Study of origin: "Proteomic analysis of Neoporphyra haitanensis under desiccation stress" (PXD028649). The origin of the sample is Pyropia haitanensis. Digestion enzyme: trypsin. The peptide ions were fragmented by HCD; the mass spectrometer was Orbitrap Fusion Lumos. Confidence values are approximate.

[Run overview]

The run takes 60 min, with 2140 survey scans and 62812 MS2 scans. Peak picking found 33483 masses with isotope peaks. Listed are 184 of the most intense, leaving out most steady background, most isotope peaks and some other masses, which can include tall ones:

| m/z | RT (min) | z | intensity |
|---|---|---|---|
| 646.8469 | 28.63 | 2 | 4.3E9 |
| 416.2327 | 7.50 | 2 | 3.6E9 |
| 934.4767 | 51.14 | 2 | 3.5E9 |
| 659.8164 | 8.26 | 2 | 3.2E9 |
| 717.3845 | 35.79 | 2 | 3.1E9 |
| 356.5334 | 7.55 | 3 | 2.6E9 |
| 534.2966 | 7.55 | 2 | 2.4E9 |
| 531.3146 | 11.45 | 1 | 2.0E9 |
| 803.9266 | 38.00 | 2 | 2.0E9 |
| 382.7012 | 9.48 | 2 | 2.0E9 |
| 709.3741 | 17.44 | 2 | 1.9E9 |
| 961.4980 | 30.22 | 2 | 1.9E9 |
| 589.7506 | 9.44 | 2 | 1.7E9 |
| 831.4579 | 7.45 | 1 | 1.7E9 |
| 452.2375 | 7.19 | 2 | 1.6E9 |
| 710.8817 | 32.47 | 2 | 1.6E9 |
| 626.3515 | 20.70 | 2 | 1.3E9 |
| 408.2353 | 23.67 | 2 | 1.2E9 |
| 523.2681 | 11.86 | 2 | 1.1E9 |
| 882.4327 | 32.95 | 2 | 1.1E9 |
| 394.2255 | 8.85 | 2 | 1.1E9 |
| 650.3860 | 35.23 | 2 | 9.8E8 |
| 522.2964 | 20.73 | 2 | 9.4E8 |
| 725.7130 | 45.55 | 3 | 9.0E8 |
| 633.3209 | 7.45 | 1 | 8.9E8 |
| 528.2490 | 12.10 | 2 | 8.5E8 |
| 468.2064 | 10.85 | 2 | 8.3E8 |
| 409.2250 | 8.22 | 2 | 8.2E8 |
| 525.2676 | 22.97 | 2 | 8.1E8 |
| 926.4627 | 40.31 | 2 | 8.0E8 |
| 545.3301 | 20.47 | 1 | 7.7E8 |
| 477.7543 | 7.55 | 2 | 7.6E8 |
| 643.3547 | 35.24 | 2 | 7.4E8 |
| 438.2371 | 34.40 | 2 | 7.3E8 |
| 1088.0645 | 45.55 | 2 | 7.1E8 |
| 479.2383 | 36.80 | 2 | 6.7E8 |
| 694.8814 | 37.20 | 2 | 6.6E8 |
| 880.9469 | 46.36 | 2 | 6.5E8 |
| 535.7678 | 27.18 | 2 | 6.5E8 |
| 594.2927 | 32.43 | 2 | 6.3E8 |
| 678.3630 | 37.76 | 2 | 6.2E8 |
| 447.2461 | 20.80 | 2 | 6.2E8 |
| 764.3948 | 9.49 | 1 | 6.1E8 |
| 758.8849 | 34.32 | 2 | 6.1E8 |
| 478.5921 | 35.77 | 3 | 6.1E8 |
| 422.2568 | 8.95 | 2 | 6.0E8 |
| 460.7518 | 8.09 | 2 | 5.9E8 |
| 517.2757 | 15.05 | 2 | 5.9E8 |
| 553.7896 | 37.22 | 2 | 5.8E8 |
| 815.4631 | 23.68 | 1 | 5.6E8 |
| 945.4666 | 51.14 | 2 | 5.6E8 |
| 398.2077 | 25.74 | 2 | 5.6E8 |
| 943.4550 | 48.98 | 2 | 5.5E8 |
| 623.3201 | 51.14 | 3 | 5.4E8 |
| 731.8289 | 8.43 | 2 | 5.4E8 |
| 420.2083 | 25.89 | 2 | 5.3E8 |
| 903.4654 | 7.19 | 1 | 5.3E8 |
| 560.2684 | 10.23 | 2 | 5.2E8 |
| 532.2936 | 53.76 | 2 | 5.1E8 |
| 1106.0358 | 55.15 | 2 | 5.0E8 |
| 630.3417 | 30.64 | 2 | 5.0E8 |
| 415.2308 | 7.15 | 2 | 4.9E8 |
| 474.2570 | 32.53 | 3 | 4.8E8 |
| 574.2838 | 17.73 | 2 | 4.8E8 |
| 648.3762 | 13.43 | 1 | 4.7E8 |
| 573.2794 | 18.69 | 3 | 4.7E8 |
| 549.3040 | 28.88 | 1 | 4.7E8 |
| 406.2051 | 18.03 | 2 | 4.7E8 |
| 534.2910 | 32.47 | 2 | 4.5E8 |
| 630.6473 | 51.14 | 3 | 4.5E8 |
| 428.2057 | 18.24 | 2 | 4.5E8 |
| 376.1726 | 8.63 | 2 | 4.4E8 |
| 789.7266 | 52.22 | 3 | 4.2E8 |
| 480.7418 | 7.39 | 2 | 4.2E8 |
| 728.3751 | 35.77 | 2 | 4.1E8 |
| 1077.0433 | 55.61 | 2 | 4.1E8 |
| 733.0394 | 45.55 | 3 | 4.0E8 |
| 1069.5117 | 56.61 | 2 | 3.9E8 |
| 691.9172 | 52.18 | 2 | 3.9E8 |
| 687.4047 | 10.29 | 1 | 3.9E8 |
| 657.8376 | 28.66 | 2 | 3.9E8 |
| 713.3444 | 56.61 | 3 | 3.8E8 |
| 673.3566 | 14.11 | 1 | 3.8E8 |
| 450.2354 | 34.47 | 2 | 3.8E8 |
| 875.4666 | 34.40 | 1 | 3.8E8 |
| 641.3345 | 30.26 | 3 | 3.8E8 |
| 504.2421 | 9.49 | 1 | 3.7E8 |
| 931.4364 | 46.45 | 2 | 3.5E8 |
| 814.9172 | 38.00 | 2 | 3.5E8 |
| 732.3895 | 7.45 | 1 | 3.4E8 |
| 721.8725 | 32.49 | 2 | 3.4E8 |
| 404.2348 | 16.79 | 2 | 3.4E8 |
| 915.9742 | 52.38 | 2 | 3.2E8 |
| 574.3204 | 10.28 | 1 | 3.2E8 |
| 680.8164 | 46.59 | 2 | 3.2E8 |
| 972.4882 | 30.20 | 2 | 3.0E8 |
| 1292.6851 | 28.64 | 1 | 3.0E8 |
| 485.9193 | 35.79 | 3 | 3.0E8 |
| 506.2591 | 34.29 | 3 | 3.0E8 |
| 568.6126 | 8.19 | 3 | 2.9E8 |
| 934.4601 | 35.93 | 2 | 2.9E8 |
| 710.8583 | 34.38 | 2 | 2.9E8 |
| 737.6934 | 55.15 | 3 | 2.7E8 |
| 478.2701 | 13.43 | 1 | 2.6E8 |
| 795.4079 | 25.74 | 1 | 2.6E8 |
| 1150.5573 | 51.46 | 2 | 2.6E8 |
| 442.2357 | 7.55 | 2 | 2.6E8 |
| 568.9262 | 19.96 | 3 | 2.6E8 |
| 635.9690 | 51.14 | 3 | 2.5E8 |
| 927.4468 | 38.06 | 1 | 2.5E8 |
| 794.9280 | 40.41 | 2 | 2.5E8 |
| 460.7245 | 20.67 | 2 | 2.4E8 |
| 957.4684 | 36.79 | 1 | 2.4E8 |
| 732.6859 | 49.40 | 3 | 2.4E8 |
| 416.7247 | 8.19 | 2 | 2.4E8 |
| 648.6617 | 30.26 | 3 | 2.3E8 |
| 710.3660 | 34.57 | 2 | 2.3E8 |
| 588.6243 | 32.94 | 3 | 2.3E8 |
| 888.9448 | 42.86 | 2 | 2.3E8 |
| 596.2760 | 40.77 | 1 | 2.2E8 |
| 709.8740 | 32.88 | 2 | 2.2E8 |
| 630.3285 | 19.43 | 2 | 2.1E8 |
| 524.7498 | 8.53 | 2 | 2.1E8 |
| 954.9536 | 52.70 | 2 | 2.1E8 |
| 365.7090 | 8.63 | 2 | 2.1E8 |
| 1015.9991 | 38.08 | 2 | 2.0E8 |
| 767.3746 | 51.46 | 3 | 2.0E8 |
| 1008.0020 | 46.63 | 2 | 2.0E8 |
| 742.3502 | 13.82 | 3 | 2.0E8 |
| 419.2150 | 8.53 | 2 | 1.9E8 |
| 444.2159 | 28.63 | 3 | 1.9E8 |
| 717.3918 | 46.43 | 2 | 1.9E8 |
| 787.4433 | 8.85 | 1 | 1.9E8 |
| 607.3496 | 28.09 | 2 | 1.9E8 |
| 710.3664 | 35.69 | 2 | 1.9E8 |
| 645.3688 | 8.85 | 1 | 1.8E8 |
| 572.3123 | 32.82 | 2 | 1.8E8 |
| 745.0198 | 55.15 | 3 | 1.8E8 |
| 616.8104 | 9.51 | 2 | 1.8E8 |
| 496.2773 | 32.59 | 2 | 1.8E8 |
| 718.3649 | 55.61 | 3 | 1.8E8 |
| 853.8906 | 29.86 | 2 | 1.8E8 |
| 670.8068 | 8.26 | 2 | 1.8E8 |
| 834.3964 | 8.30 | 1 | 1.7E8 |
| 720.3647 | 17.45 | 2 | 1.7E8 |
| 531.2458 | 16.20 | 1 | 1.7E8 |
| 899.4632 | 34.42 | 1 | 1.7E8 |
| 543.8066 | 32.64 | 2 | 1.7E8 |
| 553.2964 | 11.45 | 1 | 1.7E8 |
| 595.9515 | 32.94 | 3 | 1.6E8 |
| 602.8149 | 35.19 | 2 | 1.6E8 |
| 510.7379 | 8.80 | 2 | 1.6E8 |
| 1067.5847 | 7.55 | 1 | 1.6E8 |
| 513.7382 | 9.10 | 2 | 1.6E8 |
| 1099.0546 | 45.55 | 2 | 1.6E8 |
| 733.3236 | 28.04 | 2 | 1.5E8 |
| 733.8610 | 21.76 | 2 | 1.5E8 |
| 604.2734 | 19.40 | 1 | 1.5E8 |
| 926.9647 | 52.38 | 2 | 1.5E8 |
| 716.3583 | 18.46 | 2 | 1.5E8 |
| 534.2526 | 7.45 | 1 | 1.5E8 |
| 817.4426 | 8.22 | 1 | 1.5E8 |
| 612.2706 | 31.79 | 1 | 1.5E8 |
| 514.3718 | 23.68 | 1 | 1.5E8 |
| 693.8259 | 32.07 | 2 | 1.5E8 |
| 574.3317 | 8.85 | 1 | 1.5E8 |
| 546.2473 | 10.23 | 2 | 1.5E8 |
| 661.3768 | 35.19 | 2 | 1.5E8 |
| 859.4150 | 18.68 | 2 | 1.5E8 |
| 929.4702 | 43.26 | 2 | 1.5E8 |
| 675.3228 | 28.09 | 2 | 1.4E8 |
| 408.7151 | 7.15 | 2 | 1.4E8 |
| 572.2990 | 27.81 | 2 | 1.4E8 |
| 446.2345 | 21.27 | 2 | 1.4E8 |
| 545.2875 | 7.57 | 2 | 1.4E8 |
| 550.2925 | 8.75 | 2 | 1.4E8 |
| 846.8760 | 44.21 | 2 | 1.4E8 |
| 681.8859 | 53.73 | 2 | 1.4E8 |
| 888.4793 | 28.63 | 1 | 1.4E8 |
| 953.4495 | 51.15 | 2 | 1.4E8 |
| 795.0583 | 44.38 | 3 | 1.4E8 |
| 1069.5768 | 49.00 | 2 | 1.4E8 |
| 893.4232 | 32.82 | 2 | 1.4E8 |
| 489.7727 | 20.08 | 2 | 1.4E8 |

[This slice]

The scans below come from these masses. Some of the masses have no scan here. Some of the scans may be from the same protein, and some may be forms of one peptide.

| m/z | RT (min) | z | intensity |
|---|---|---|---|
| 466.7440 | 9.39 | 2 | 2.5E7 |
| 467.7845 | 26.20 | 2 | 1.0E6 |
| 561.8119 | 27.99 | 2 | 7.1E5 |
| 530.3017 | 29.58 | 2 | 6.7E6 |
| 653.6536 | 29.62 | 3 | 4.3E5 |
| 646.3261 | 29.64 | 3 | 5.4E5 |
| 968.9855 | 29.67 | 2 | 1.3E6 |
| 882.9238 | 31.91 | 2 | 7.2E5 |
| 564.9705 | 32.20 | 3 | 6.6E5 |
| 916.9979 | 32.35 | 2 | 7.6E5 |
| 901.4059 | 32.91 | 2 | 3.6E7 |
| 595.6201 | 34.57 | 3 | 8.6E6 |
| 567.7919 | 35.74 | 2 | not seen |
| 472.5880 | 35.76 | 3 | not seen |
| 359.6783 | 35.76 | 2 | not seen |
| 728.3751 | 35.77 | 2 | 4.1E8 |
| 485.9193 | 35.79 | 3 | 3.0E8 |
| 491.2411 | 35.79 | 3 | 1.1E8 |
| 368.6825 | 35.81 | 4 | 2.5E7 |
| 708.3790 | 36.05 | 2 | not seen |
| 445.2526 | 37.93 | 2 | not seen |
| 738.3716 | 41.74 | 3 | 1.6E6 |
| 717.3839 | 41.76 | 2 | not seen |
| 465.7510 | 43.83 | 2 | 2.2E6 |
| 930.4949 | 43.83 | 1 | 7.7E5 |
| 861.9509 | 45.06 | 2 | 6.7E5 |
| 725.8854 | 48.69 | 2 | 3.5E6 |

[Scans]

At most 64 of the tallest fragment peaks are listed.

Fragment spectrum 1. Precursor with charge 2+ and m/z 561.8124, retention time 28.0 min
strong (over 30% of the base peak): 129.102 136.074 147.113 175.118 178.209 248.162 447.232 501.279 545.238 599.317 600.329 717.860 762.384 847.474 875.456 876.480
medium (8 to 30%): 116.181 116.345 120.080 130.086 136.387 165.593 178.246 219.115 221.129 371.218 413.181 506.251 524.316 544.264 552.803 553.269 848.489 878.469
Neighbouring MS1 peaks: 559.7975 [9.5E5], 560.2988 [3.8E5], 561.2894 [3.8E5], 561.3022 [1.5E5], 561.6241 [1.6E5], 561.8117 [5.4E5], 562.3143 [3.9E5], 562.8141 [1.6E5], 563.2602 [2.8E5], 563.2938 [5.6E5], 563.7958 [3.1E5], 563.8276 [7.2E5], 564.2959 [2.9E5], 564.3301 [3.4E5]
Interpreted peaks: y1 +K at 147.113 | y2 +T at 248.162 | y4 +YL at 524.316 | b5 at 599.317 | b6 +Y at 762.384 | b7 +L at 875.456 | y1-H2O at 129.102 | y1-NH3 at 130.086 | a7 at 847.474 | prec-H2O++ at 552.803 | Imm-Y at 136.074
What it could be: {"RVDLDYLTK": "more likely than not"}

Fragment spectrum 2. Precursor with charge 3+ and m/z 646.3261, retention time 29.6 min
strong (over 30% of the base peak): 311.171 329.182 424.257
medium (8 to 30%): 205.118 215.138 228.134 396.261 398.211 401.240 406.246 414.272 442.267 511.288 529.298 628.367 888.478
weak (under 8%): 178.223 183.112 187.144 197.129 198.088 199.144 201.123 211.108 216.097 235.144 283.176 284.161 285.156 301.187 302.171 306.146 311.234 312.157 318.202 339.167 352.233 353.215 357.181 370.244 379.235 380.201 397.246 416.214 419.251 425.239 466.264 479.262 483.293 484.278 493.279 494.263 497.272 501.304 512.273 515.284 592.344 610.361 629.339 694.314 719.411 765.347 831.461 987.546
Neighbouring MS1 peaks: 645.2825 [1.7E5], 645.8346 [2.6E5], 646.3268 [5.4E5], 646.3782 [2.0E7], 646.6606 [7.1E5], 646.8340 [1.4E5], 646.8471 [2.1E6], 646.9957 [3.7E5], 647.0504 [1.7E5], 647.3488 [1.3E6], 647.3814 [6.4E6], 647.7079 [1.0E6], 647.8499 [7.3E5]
Interpreted peaks: y6 at 694.314 | y7 +A at 765.347 | b2 +VV at 199.144
What it could be: {"VVVTTTPSTASQAFEGADR": "about even"}
Probably mixed in: AAYVGGSDLQALK [z=2] - b3 at 306.146 | y8 at 831.461 | y9 at 888.478 | y10 at 987.546

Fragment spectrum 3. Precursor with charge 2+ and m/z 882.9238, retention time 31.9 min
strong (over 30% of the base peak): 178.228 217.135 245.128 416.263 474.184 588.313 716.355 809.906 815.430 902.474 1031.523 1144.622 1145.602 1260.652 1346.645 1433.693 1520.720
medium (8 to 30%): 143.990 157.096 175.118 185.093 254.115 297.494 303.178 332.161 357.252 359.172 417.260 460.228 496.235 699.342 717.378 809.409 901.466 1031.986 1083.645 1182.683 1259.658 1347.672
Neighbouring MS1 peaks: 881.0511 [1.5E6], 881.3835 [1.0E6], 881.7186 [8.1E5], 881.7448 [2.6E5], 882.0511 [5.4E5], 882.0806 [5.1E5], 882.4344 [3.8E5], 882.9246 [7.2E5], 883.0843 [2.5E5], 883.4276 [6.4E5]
Interpreted peaks: y1 +R at 175.118 | y2 +Q at 303.178 | y3 +I at 416.263 | y5 +GN[Deamidated] at 588.313 | y6 +Q at 716.355 | y7 +V at 815.430 | y8 +S at 902.474 | y9 +E at 1031.523 | y12 +SDL at 1346.645 | y13 +S at 1433.693 | y14 +S at 1520.720 | b2 +FP at 245.128 | b3 +S at 332.161 | y6-NH3 at 699.342 | a2 at 217.135 | internal-PS-CO at 157.096 | internal-PS at 185.093 | internal-PSSSD at 474.184
What it could be: {"FPSSSDLESVQGN[Deamidated]IQR": "almost certain"}

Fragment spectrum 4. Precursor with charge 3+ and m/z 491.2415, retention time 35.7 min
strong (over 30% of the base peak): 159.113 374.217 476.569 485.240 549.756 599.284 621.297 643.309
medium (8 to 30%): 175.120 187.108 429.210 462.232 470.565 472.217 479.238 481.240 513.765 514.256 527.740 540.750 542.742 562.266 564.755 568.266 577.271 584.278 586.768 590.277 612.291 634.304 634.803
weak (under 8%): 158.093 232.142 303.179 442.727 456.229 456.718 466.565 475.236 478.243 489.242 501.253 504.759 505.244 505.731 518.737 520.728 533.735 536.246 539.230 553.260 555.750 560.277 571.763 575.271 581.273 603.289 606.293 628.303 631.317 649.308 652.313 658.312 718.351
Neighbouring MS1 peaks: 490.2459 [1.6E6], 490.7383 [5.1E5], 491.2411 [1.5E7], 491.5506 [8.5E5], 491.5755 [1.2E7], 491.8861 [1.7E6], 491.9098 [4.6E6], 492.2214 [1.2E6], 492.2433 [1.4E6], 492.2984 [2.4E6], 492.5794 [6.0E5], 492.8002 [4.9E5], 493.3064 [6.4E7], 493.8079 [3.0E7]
Interpreted peaks: nothing assigned
What it could be: no confident match

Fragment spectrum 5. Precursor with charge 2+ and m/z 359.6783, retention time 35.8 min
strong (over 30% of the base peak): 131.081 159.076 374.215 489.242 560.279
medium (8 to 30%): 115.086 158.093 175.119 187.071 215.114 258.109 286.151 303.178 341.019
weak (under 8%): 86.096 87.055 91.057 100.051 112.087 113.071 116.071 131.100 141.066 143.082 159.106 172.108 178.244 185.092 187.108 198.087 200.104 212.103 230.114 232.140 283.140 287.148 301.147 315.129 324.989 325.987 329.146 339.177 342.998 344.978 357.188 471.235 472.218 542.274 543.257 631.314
Interpreted peaks: y1 +R at 175.119 | y2 +G at 232.140 | y3 +A at 303.178 | y4 +A at 374.215 | y5 +D at 489.242 | y6 +A at 560.279 | y7 +A at 631.314 | b2 +SA at 159.076 | b3 +A at 230.114 | y1-NH3 at 158.093 | y2-NH3 at 215.114 | y3-NH3 at 286.151 | y4-NH3 at 357.188 | y5-H2O at 471.235 | y5-NH3 at 472.218 | y6-NH3 at 543.257 | b2-H2O at 141.066 | b3-H2O at 212.103 | a2 at 131.081 | internal-AA-CO at 115.086 | internal-AA at 143.082 | internal-AD at 187.071 | internal-AAG at 200.104 | internal-AAD at 258.109 | internal-DAAG at 315.129 | internal-AADA at 329.146 | Imm-R-NH3 at 112.087
What it could be: {"SAADAAGR": "almost certain"}

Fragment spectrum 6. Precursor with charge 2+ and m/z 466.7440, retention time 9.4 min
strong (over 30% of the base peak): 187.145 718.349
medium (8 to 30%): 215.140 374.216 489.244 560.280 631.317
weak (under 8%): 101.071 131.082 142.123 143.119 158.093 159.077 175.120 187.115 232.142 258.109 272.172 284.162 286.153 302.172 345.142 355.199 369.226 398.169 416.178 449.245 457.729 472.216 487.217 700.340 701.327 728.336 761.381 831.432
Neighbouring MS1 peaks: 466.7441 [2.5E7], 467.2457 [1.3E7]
Compared with scan 5, this peptide measures about 214.13 Da heavier. The peaks in common include scan 5's y1, y2, y4, y5, y6 and y7.
Interpreted peaks: y1 +R at 175.120 | y2 +G at 232.142 | y4 +AA at 374.216 | y5 +D at 489.244 | y6 +A at 560.280 | y7 +A at 631.317 | y8 +S at 718.349 | y9 +I at 831.432 | b2 +TI at 215.140 | b3 +S at 302.172 | y1-NH3 at 158.093 | y3-NH3 at 286.153 | y5-NH3 at 472.216 | y8-H2O at 700.340 | y8-NH3 at 701.327 | b3-H2O at 284.162 | b4-H2O at 355.199 | a2 at 187.145 | internal-SA-CO at 131.082 | internal-SA at 159.077 | internal-AAD at 258.109 | internal-SAAD at 345.142
What it could be: {"TISAADAAGR": "almost certain"}

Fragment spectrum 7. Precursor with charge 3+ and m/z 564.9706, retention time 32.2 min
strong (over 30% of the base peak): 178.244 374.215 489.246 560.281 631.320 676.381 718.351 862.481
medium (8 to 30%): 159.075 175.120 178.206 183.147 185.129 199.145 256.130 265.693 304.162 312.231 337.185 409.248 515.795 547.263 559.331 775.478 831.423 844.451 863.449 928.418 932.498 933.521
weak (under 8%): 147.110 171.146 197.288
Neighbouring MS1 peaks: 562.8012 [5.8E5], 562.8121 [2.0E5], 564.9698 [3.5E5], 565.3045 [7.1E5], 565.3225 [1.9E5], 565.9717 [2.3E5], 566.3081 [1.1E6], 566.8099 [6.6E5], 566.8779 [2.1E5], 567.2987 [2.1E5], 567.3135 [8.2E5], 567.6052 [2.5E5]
Compared with scan 6, this peptide measures about 760.42 Da heavier. Recurring here: scan 6's y1, y4, y5, y6, y7 and y8.
Interpreted peaks: y1 +R at 175.120 | y4 +AAG at 374.215 | y5 +D at 489.246 | y6 +A at 560.281 | y7 +A at 631.320 | y8 +S at 718.351 | y10 +TI at 932.498 | b5 at 559.331 | b8 +TTT at 862.481
What it could be: {"MKSVITTTISAADAAGR": "almost certain"}

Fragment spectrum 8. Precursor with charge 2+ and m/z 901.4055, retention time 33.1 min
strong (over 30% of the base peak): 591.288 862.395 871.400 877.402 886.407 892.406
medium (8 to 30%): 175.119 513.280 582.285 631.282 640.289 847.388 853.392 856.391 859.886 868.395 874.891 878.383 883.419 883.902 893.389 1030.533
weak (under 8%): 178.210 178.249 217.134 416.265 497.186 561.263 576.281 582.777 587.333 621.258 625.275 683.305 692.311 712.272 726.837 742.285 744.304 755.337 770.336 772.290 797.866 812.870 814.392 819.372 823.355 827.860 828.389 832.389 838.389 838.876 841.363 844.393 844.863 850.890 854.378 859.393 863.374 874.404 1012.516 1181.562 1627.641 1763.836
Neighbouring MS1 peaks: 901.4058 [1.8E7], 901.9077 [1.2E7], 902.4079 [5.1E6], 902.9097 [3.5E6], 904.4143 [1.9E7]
Interpreted peaks: nothing assigned
What it could be: no confident match

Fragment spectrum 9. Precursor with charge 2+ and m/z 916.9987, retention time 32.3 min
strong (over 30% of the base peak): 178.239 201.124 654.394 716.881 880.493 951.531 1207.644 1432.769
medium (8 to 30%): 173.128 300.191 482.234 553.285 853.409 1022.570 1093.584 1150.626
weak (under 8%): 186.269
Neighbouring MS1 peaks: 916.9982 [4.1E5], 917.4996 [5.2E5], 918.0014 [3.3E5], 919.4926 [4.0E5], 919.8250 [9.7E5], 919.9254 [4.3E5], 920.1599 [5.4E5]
Interpreted peaks: y6 at 654.394 | y8 +PE at 880.493 | y9 +A at 951.531 | y10 +A at 1022.570 | y11 +A at 1093.584 | y12 +G at 1150.626 | y13 +G at 1207.644 | y16 +PGA at 1432.769 | y16++ at 716.881 | b2 +SL at 201.124 | b3 +V at 300.191 | a2 at 173.128
What it could be: {"SLVTPGAGGAAAPEPPATLR": "almost certain"}

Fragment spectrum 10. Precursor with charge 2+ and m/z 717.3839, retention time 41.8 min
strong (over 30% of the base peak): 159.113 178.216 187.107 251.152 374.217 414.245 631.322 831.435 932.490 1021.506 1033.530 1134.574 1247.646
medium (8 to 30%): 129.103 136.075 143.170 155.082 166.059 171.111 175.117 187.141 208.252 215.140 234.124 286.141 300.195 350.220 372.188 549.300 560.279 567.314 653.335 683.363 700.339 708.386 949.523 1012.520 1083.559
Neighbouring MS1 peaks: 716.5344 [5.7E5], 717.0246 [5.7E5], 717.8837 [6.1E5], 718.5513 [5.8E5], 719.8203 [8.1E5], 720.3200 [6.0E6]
Against scan 7, this peptide measures about 259.14 Da lighter. Shared peaks include scan 7's y1, y4, y6, y7 and y10. Moved by the same mass: scan 7's b5 to 300.195 (b3 here).
Interpreted peaks: y1 +R at 175.117 | y4 +AAG at 374.217 | y6 +AD at 560.279 | y7 +A at 631.322 | y9 +IS at 831.435 | y10 +T at 932.490 | y11 +T at 1033.530 | y12 +T at 1134.574 | y13 +I at 1247.646 | b2 +SV at 187.107 | b3 +I at 300.195 | y8-H2O at 700.339 | a2 at 159.113 | prec-H2O++ at 708.386 | internal-IT at 215.140
What it could be: {"SVITTTISAADAAGR": "almost certain"}

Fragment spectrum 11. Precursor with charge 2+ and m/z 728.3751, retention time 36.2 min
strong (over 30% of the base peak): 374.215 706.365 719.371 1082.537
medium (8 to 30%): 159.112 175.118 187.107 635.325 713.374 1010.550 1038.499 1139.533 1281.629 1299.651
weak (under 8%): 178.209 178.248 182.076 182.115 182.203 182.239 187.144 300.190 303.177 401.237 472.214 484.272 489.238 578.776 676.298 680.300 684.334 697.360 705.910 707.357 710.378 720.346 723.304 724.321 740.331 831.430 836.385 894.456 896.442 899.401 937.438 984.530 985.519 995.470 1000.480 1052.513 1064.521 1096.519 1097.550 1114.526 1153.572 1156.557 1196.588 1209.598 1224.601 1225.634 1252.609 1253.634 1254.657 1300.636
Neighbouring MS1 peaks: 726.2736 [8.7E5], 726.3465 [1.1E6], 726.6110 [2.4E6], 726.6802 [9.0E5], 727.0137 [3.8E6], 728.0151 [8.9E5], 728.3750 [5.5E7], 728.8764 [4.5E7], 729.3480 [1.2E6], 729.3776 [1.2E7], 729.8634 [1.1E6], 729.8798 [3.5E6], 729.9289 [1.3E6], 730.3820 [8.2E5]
Compared with scan 10, this peptide measures about 21.98 Da heavier. The peaks in common include that scan's b2, b3, y1 and y4. Shifted by that mass: scan 10's y12 to 1156.557.
Interpreted peaks: y1 +R at 175.118 | y3 +AG at 303.177 | y4 +A at 374.215 | y8 at 740.331 | y12 at 1156.557 | y12++ at 578.776 | y13++ +I at 635.325 | b2 +SV at 187.107 | b3 +I at 300.190 | b4 +T at 401.237 | b11 at 1082.537 | b12 +A at 1153.572 | b13 +A at 1224.601 | b14 +G at 1281.629 | y8-NH3 at 723.304 | y9-NH3 at 836.385 | y10-NH3 at 937.438 | y11-NH3 at 1038.499 | y12-NH3 at 1139.533 | y13-NH3 at 1252.609 | b5-H2O at 484.272 | b11-H2O at 1064.521 | a2 at 159.112 | a14 at 1253.634 | prec-H2O++ at 719.371
What it could be: {"SVITTTISAADAAGR and a sodium ion in place of a proton (+21.982 Da), position not fixed by the fragments": "highly likely"}

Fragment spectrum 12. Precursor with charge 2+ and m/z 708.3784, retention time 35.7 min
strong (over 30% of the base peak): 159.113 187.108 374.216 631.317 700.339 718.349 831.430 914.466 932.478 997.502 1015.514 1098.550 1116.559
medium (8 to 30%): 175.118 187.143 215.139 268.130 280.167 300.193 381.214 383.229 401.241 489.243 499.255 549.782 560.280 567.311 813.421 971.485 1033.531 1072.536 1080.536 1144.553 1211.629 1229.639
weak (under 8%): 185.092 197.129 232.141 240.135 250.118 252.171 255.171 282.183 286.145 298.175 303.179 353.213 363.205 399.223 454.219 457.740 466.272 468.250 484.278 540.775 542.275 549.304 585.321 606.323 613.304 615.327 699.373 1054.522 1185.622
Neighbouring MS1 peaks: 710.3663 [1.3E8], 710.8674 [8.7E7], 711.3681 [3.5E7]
Against scan 10, this peptide measures about 18.01 Da lighter. Shared peaks include that scan's b2, b3, y1, y4, y6, y7, y9 and y10. Moved by the same mass: scan 10's y11 to 1015.514, y12 to 1116.559, y13 to 1229.639.
Interpreted peaks: y1 +R at 175.118 | y2 +G at 232.141 | y3 +A at 303.179 | y4 +A at 374.216 | y5 +D at 489.243 | y6 +A at 560.280 | y7 +A at 631.317 | y8 +S at 718.349 | y9 +I at 831.430 | y10 +T at 932.478 | y11 +T[Dehydrated] at 1015.514 | y12 +T at 1116.559 | y13 +I at 1229.639 | y13++ at 615.327 | b2 +SV at 187.108 | b3 +I at 300.193 | b4 +T at 401.241 | b5 +T[Dehydrated] at 484.278 | b6 +T at 585.321 | y6-H2O at 542.275 | y7-H2O at 613.304 | y8-H2O at 700.339 | y9-H2O at 813.421 | y10-H2O at 914.466 | y10-H2O++ at 457.740 | y11-H2O at 997.502 | y11-H2O++ at 499.255 | y12-H2O at 1098.550 | y12-H2O++ at 549.782 | y13-H2O at 1211.629 | y13-H2O++ at 606.323 | b3-H2O at 282.183 | b4-H2O at 383.229 | b5-H2O at 466.272 | b6-H2O at 567.311 | a2 at 159.113 | prec-H2O++ at 699.373 | internal-TT[Dehydrated] at 185.092 | internal-IT-CO at 187.143 | internal-IT-H2O at 197.129 | internal-IT at 215.139 | internal-ITT[Dehydrated]-H2O at 280.167 | internal-ITT[Dehydrated] at 298.175 | internal-ITT[Dehydrated]T at 399.223
What it could be: {"SVITT[Dehydrated]TISAADAAGR": "about even", "SVITTT[Dehydrated]ISAADAAGR": "less likely"}
The doubt is over which residue is modified.

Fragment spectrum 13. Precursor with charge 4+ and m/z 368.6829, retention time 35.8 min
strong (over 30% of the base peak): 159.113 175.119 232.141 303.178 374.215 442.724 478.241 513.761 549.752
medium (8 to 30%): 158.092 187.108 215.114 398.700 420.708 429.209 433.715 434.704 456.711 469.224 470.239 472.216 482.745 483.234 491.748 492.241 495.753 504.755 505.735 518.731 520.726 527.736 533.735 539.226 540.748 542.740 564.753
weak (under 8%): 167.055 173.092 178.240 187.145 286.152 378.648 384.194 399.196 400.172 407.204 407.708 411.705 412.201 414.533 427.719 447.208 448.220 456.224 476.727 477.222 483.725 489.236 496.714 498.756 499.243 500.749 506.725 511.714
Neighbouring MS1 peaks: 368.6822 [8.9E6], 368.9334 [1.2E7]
Interpreted peaks: y1 +R at 175.119 | y2 +G at 232.141 | y3 +A at 303.178 | y4 +A at 374.215 | y8++ at 378.648 | b2 +SV at 187.108 | y1-NH3 at 158.092 | y2-NH3 at 215.114 | y3-NH3 at 286.152 | a2 at 159.113
What it could be: {"SVITTTISAADAAGR, carrying a calcium ion in place of two protons (+37.947 Da) at an undetermined site": "about even"}

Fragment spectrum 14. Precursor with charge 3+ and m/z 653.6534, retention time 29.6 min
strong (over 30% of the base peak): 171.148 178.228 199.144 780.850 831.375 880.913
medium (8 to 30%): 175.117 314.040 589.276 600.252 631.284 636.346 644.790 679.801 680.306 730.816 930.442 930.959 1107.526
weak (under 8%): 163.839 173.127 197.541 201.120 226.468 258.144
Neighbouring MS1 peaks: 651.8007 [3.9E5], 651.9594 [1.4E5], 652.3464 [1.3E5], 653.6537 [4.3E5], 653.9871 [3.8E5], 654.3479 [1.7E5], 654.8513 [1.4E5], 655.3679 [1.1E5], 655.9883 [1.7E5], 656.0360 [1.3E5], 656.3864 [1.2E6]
Interpreted peaks: y1 +R at 175.117 | y12++ at 631.284 | y13++ +P at 679.801 | y15++ +TT at 780.850 | y16++ +T at 831.375 | y17++ +V at 880.913 | y18++ +V at 930.442 | b2 +VV at 199.144 | a2 at 171.148 | y13++ M+1 at 680.306
What it could be: {"VVVTTTPSTASQAFEGADR, carrying a sodium ion in place of a proton (+21.982 Da) at an undetermined site": "about even"}

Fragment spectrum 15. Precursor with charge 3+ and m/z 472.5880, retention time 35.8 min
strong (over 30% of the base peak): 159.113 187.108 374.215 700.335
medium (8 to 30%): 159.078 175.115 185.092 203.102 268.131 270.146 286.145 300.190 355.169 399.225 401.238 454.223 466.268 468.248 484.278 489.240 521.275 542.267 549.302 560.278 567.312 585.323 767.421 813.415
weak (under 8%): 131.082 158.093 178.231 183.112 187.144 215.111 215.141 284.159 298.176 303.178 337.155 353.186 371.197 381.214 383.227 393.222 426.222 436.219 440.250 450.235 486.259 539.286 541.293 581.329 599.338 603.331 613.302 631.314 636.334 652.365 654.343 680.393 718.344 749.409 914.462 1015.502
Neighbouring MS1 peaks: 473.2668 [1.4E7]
Interpreted peaks: y3 +AGR at 303.178 | y4 +A at 374.215 | y5 +D at 489.240 | y6 +A at 560.278 | y7 +A at 631.314 | y8 +S at 718.344 | y10 +T[Dehydrated]I at 914.462 | y11 +T at 1015.502 | b2 +SV at 187.108 | b3 +I at 300.190 | b4 +T at 401.238 | b6 +TT[Dehydrated] at 585.323 | y1-NH3 at 158.093 | y2-NH3 at 215.111 | y6-H2O at 542.267 | y7-H2O at 613.302 | y8-H2O at 700.335 | y9-H2O at 813.415 | b4-H2O at 383.227 | b5-H2O at 484.278 | b6-H2O at 567.312 | b7-H2O at 680.393 | b8-H2O at 767.421 | a2 at 159.113 | internal-TT[Dehydrated] at 185.092 | internal-TT at 203.102 | internal-T[Dehydrated]IS at 284.159 | internal-TT[Dehydrated]I at 298.176 | internal-ITTT[Dehydrated] at 399.225
What it could be: {"SVITTT[Dehydrated]ISAADAAGR": "about even", "SVITT[Dehydrated]TISAADAAGR": "less likely", "SVITTTIS[Dehydrated]AADAAGR": "less likely"}
The doubt is over which residue is modified.

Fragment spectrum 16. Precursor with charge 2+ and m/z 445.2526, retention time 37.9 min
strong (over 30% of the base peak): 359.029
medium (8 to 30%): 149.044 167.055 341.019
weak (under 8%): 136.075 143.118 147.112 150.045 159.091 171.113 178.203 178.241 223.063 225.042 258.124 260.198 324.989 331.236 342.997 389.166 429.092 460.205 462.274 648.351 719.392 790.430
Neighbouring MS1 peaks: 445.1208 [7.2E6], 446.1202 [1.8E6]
Interpreted peaks: y1 +K at 147.112 | y2 +L at 260.198 | y3 +A at 331.236 | y4 +M at 462.274 | y5 +W at 648.351 | y6 +A at 719.392 | y7 +A at 790.430 | b2 +VA at 171.113 | a2 at 143.118 | Imm-W at 159.091
What it could be: {"VAAWMALK": "highly likely"}

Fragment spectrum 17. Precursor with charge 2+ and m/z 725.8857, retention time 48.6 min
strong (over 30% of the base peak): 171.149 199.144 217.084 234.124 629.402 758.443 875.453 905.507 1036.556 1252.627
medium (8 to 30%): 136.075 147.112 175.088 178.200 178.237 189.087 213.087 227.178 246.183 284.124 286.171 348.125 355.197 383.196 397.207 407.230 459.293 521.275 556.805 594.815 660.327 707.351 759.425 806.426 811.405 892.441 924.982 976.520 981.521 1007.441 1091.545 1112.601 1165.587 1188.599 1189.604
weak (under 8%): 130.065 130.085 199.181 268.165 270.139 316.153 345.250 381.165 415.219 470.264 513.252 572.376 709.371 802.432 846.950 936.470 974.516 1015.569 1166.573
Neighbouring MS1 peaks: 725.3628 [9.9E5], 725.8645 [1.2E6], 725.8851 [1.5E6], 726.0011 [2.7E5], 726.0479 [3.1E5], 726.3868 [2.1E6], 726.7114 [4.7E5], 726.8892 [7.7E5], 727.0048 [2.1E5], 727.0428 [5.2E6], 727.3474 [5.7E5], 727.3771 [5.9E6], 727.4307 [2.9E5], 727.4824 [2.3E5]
Interpreted peaks: y1 +K at 147.112 | y2 +V at 246.183 | y3 +V at 345.250 | y4 +N at 459.293 | y5 +L at 572.376 | y6 +G at 629.402 | y7 +E at 758.443 | y8 +F at 905.507 | y9 +M at 1036.556 | y10 +E at 1165.587 | y11 +S at 1252.627 | b2 +VV at 199.144 | b3 +S at 286.171 | b4 +E at 415.219 | y1-NH3 at 130.085 | b3-H2O at 268.165 | b4-H2O at 397.207 | a2 at 171.149 | internal-SE-CO at 189.087 | internal-SE at 217.084 | internal-VSE at 316.153 | internal-SEM at 348.125
What it could be: {"VVSEMFEGLNVVK": "almost certain"}

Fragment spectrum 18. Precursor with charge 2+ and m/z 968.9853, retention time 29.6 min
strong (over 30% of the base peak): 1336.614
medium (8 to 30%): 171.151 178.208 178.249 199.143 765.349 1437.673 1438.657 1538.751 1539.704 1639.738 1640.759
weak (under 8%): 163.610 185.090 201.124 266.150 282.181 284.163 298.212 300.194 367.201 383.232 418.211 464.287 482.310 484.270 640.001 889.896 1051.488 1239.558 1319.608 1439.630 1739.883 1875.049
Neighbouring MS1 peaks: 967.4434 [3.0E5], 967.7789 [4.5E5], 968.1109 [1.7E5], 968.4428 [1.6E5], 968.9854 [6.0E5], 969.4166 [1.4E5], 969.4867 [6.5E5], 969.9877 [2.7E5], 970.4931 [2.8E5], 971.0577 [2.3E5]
Interpreted peaks: y4 at 418.211 | y7 +AFE at 765.349 | y10 +ASQ at 1051.488 | y12 +ST at 1239.558 | y13 +P at 1336.614 | y14 +T at 1437.673 | y16 +TT at 1639.738 | b2 +VV at 199.143 | b3 +V at 298.212 | y13-NH3 at 1319.608 | a2 at 171.151 | internal-VT at 201.124 | internal-VVT-H2O at 282.181 | internal-VVT at 300.194
What it could be: {"VVVTTTPSTASQAFEGADR": "highly likely"}

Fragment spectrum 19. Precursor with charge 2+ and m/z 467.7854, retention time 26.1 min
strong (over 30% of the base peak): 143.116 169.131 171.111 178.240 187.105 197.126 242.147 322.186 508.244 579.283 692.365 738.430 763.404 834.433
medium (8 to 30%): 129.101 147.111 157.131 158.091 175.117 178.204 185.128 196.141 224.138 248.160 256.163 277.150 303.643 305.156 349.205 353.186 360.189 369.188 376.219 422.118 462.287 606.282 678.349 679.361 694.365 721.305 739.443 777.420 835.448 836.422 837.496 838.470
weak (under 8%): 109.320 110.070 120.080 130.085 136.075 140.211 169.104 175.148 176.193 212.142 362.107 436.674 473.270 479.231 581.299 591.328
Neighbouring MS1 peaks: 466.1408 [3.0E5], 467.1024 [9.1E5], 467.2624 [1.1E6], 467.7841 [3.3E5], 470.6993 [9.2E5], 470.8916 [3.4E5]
Interpreted peaks: y1 +K at 147.111 | y2 +T at 248.160 | y3 +T at 349.205 | y4 +I at 462.287 | y6 +YI at 738.430 | y7 +V at 837.496 | b2 +PV at 197.126 | b3 +Y at 360.189 | b4 +I at 473.270 | y1-H2O at 129.101 | y1-NH3 at 130.085 | a2 at 169.131 | Imm-Y at 136.075
What it could be: {"PVYIITTK": "almost certain"}

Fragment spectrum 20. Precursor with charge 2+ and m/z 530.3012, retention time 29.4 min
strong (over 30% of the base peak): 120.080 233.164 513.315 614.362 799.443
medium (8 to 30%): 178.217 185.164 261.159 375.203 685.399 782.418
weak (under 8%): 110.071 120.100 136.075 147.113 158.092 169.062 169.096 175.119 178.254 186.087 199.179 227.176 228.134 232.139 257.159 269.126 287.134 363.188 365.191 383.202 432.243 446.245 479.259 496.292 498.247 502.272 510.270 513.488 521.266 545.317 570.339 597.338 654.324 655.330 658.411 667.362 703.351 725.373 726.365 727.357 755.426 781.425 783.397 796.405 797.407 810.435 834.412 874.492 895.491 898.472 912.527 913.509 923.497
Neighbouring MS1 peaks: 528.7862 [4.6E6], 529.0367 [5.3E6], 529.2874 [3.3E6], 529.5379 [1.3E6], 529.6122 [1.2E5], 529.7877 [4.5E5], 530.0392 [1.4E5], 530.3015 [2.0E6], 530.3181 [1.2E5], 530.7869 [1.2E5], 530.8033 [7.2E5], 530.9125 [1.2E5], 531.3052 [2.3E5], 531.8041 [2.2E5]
Interpreted peaks: y1 +R at 175.119 | y2 +G at 232.139 | y5 +PAL at 513.315 | y5++ at 257.159 | y6 +T at 614.362 | y7 +A at 685.399 | y8 +N at 799.443 | y9 +L at 912.527 | b2 +FL at 261.159 | b3 +N at 375.203 | b4 +A at 446.245 | y1-NH3 at 158.092 | y5-NH3 at 496.292 | y6-NH3 at 597.338 | y8-H2O at 781.425 | y8-NH3 at 782.418 | y9-NH3 at 895.491 | a2 at 233.164 | internal-PA at 169.096 | internal-NA at 186.087 | internal-LN at 228.134 | internal-NAT-H2O at 269.126 | internal-NAT at 287.134 | Imm-F at 120.080
What it could be: {"FLNATPALGR": "almost certain"}

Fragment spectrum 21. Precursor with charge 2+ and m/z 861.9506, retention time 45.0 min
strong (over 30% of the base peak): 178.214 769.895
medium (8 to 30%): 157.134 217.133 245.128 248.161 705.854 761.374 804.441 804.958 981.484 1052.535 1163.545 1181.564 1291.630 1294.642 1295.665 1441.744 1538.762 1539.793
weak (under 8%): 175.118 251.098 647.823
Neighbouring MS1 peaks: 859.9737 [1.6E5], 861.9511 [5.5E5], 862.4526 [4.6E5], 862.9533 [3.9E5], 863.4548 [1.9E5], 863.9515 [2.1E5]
Interpreted peaks: y2 +TK at 248.161 | y8 at 981.484 | y9 +A at 1052.535 | y10 +E at 1181.564 | y11 +L at 1294.642 | y11++ at 647.823 | y12 +F at 1441.744 | y13 +P at 1538.762 | y13++ at 769.895 | y10-H2O at 1163.545 | y13-NH3++ at 761.374 | a2 at 157.134 | internal-PF-CO at 217.133 | internal-PF at 245.128
What it could be: {"AIPFLEAPEKLDETK + a sodium ion in place of a proton (+21.982 Da) (site open)": "highly likely"}

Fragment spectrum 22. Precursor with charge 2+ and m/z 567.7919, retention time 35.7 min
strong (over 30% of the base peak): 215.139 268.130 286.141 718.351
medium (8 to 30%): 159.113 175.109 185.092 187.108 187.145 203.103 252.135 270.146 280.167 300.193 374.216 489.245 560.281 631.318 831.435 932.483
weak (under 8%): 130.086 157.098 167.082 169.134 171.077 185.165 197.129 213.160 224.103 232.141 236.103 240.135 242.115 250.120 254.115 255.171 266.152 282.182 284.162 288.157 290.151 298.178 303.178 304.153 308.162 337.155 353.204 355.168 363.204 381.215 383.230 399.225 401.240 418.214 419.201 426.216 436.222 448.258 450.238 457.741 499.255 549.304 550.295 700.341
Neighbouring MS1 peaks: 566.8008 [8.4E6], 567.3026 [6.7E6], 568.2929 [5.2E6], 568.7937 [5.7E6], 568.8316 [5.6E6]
Against scan 6, the neutral mass is about 202.10 Da heavier. Recurring here: that scan's y2, y4, y5, y6, y7, y8 and y9.
Interpreted peaks: y2 +GR at 232.141 | y3 +A at 303.178 | y4 +A at 374.216 | y5 +D at 489.245 | y6 +A at 560.281 | y7 +A at 631.318 | y8 +S at 718.351 | y9 +I at 831.435 | y10 +T at 932.483 | b2 +TT at 203.103 | b3 +T at 304.153 | y8-H2O at 700.341 | y10-H2O++ at 457.741 | b2-H2O at 185.092 | b3-H2O at 286.141 | b4-H2O at 399.225 | a2 at 175.109 | internal-TI-CO at 187.145 | internal-TI-H2O at 197.129 | internal-TI at 215.139
What it could be: {"TTTISAADAAGR": "almost certain"}

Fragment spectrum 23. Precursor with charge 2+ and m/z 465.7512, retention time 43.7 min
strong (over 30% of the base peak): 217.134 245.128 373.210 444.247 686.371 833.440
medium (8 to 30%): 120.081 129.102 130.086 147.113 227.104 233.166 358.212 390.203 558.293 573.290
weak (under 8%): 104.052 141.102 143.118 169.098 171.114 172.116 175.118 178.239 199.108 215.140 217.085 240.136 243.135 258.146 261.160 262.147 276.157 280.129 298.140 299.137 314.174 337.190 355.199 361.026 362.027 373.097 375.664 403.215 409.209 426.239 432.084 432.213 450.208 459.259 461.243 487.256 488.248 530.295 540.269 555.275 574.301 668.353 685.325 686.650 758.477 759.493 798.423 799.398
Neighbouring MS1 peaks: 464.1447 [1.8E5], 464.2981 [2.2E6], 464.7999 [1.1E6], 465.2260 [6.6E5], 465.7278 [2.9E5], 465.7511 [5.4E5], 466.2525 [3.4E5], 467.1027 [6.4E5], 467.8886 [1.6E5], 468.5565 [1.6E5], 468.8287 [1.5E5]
Interpreted peaks: y1 +K at 147.113 | y2 +E at 276.157 | y3 +P at 373.210 | y4 +A at 444.247 | y5 +E at 573.290 | y6 +L at 686.371 | y7 +F at 833.440 | b2 +PF at 245.128 | b3 +L at 358.212 | b4 +E at 487.256 | b5 +A at 558.293 | y1-H2O at 129.102 | y1-NH3 at 130.086 | y2-H2O at 258.146 | y3-H2O at 355.199 | y4-H2O at 426.239 | y5-H2O at 555.275 | y6-H2O at 668.353 | a2 at 217.134 | a4 at 459.259 | a5 at 530.295 | internal-AP-CO at 141.102 | internal-AP at 169.098 | internal-PE-CO at 199.108 | internal-LE-CO at 215.140 | internal-PE at 227.104 | internal-FL-CO at 233.166 | internal-LE at 243.135 | internal-FL at 261.160 | internal-EAP-H2O at 280.129 | internal-EAP at 298.140 | internal-LEA at 314.174 | internal-FLE at 390.203 | internal-FLEA at 461.243 | Imm-F at 120.081
What it could be: {"PFLEAPEK": "almost certain"}

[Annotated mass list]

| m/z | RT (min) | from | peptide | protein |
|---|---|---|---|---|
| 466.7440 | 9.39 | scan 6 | TISAADAAGR | cpeA |
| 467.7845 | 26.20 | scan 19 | PVYIITTK | Uncharacterized protein (A0ACC3CFE4) |
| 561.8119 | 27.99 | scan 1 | RVDLDYLTK (uncertain) | Uncharacterized protein (A0ACC3C3H7), if the peptide is right |
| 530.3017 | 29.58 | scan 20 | FLNATPALGR | Uncharacterized protein (A0ACC3BLU4) |
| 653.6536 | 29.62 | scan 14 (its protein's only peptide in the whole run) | VVVTTTPSTASQAFEGADR plus a sodium ion in place of a proton (+21.982 Da), site not determined (only a guess) | Uncharacterized protein (A0ACC3BIF8), if the peptide is right (rests on one peptide) |
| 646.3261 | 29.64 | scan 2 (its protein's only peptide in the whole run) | VVVTTTPSTASQAFEGADR (uncertain) | Uncharacterized protein (A0ACC3BIF8), if the peptide is right (rests on one peptide) |
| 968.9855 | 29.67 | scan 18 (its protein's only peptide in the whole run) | VVVTTTPSTASQAFEGADR | Uncharacterized protein (A0ACC3BIF8) (rests on one peptide) |
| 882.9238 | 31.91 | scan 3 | FPSSSDLESVQGN[Deamidated]IQR | cpeA |
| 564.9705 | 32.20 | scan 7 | MKSVITTTISAADAAGR | cpeA |
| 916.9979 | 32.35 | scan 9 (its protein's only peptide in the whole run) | SLVTPGAGGAAAPEPPATLR | Uncharacterized protein (A0ACC3BWM0) (rests on one peptide) |
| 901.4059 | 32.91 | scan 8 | unknown | - |
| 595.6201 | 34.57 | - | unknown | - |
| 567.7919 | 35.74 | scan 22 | TTTISAADAAGR | cpeA |
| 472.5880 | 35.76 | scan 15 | SVITTT[Dehydrated]ISAADAAGR (site uncertain) | cpeA |
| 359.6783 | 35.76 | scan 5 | SAADAAGR | cpeA |
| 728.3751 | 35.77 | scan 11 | SVITTTISAADAAGR plus a sodium ion in place of a proton (+21.982 Da), site not determined | cpeA |
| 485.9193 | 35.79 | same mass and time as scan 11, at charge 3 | SVITTTISAADAAGR + a sodium ion in place of a proton (+21.982 Da) (site open) | cpeA |
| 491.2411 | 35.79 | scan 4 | unknown | - |
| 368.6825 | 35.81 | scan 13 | SVITTTISAADAAGR, carrying a calcium ion in place of two protons (+37.947 Da) at an undetermined site (only a guess) | cpeA, if the peptide is right |
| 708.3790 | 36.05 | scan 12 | SVITT[Dehydrated]TISAADAAGR (site uncertain) | cpeA |
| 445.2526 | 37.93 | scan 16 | VAAWMALK | Uncharacterized protein (A0ACC3BLU4) |
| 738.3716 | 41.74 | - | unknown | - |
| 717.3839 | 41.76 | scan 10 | SVITTTISAADAAGR | cpeA |
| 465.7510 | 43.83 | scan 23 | PFLEAPEK | Uncharacterized protein (A0ACC3BQ75) |
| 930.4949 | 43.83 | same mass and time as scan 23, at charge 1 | PFLEAPEK | Uncharacterized protein (A0ACC3BQ75) |
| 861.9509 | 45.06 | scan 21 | AIPFLEAPEKLDETK and a sodium ion in place of a proton (+21.982 Da), position not fixed by the fragments | Uncharacterized protein (A0ACC3BQ75) |
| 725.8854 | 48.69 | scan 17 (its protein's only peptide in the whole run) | VVSEMFEGLNVVK | Uncharacterized protein (A0ACC3CHV2) (rests on one peptide) |

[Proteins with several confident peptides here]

- Scans 3, 5, 6, 7, 10, 11, 12, 15 and 22: 6 peptides of R-phycoerythrin alpha chain (cpeA, O20206, Pyropia yezoensis). These scans cover residues 1-33 of its 164 residues. Scan 13 may belong here too.
- Scans 16 and 20: 2 peptides of Uncharacterized protein (I4F81_001068, A0ACC3BLU4, Pyropia yezoensis). These scans cover residues 70-79 and 144-151 of its 165 residues.
- Scans 21 and 23: 2 peptides of Uncharacterized protein (I4F81_002723, A0ACC3BQ75, Pyropia yezoensis). These scans cover residues 39-53 of its 200 residues.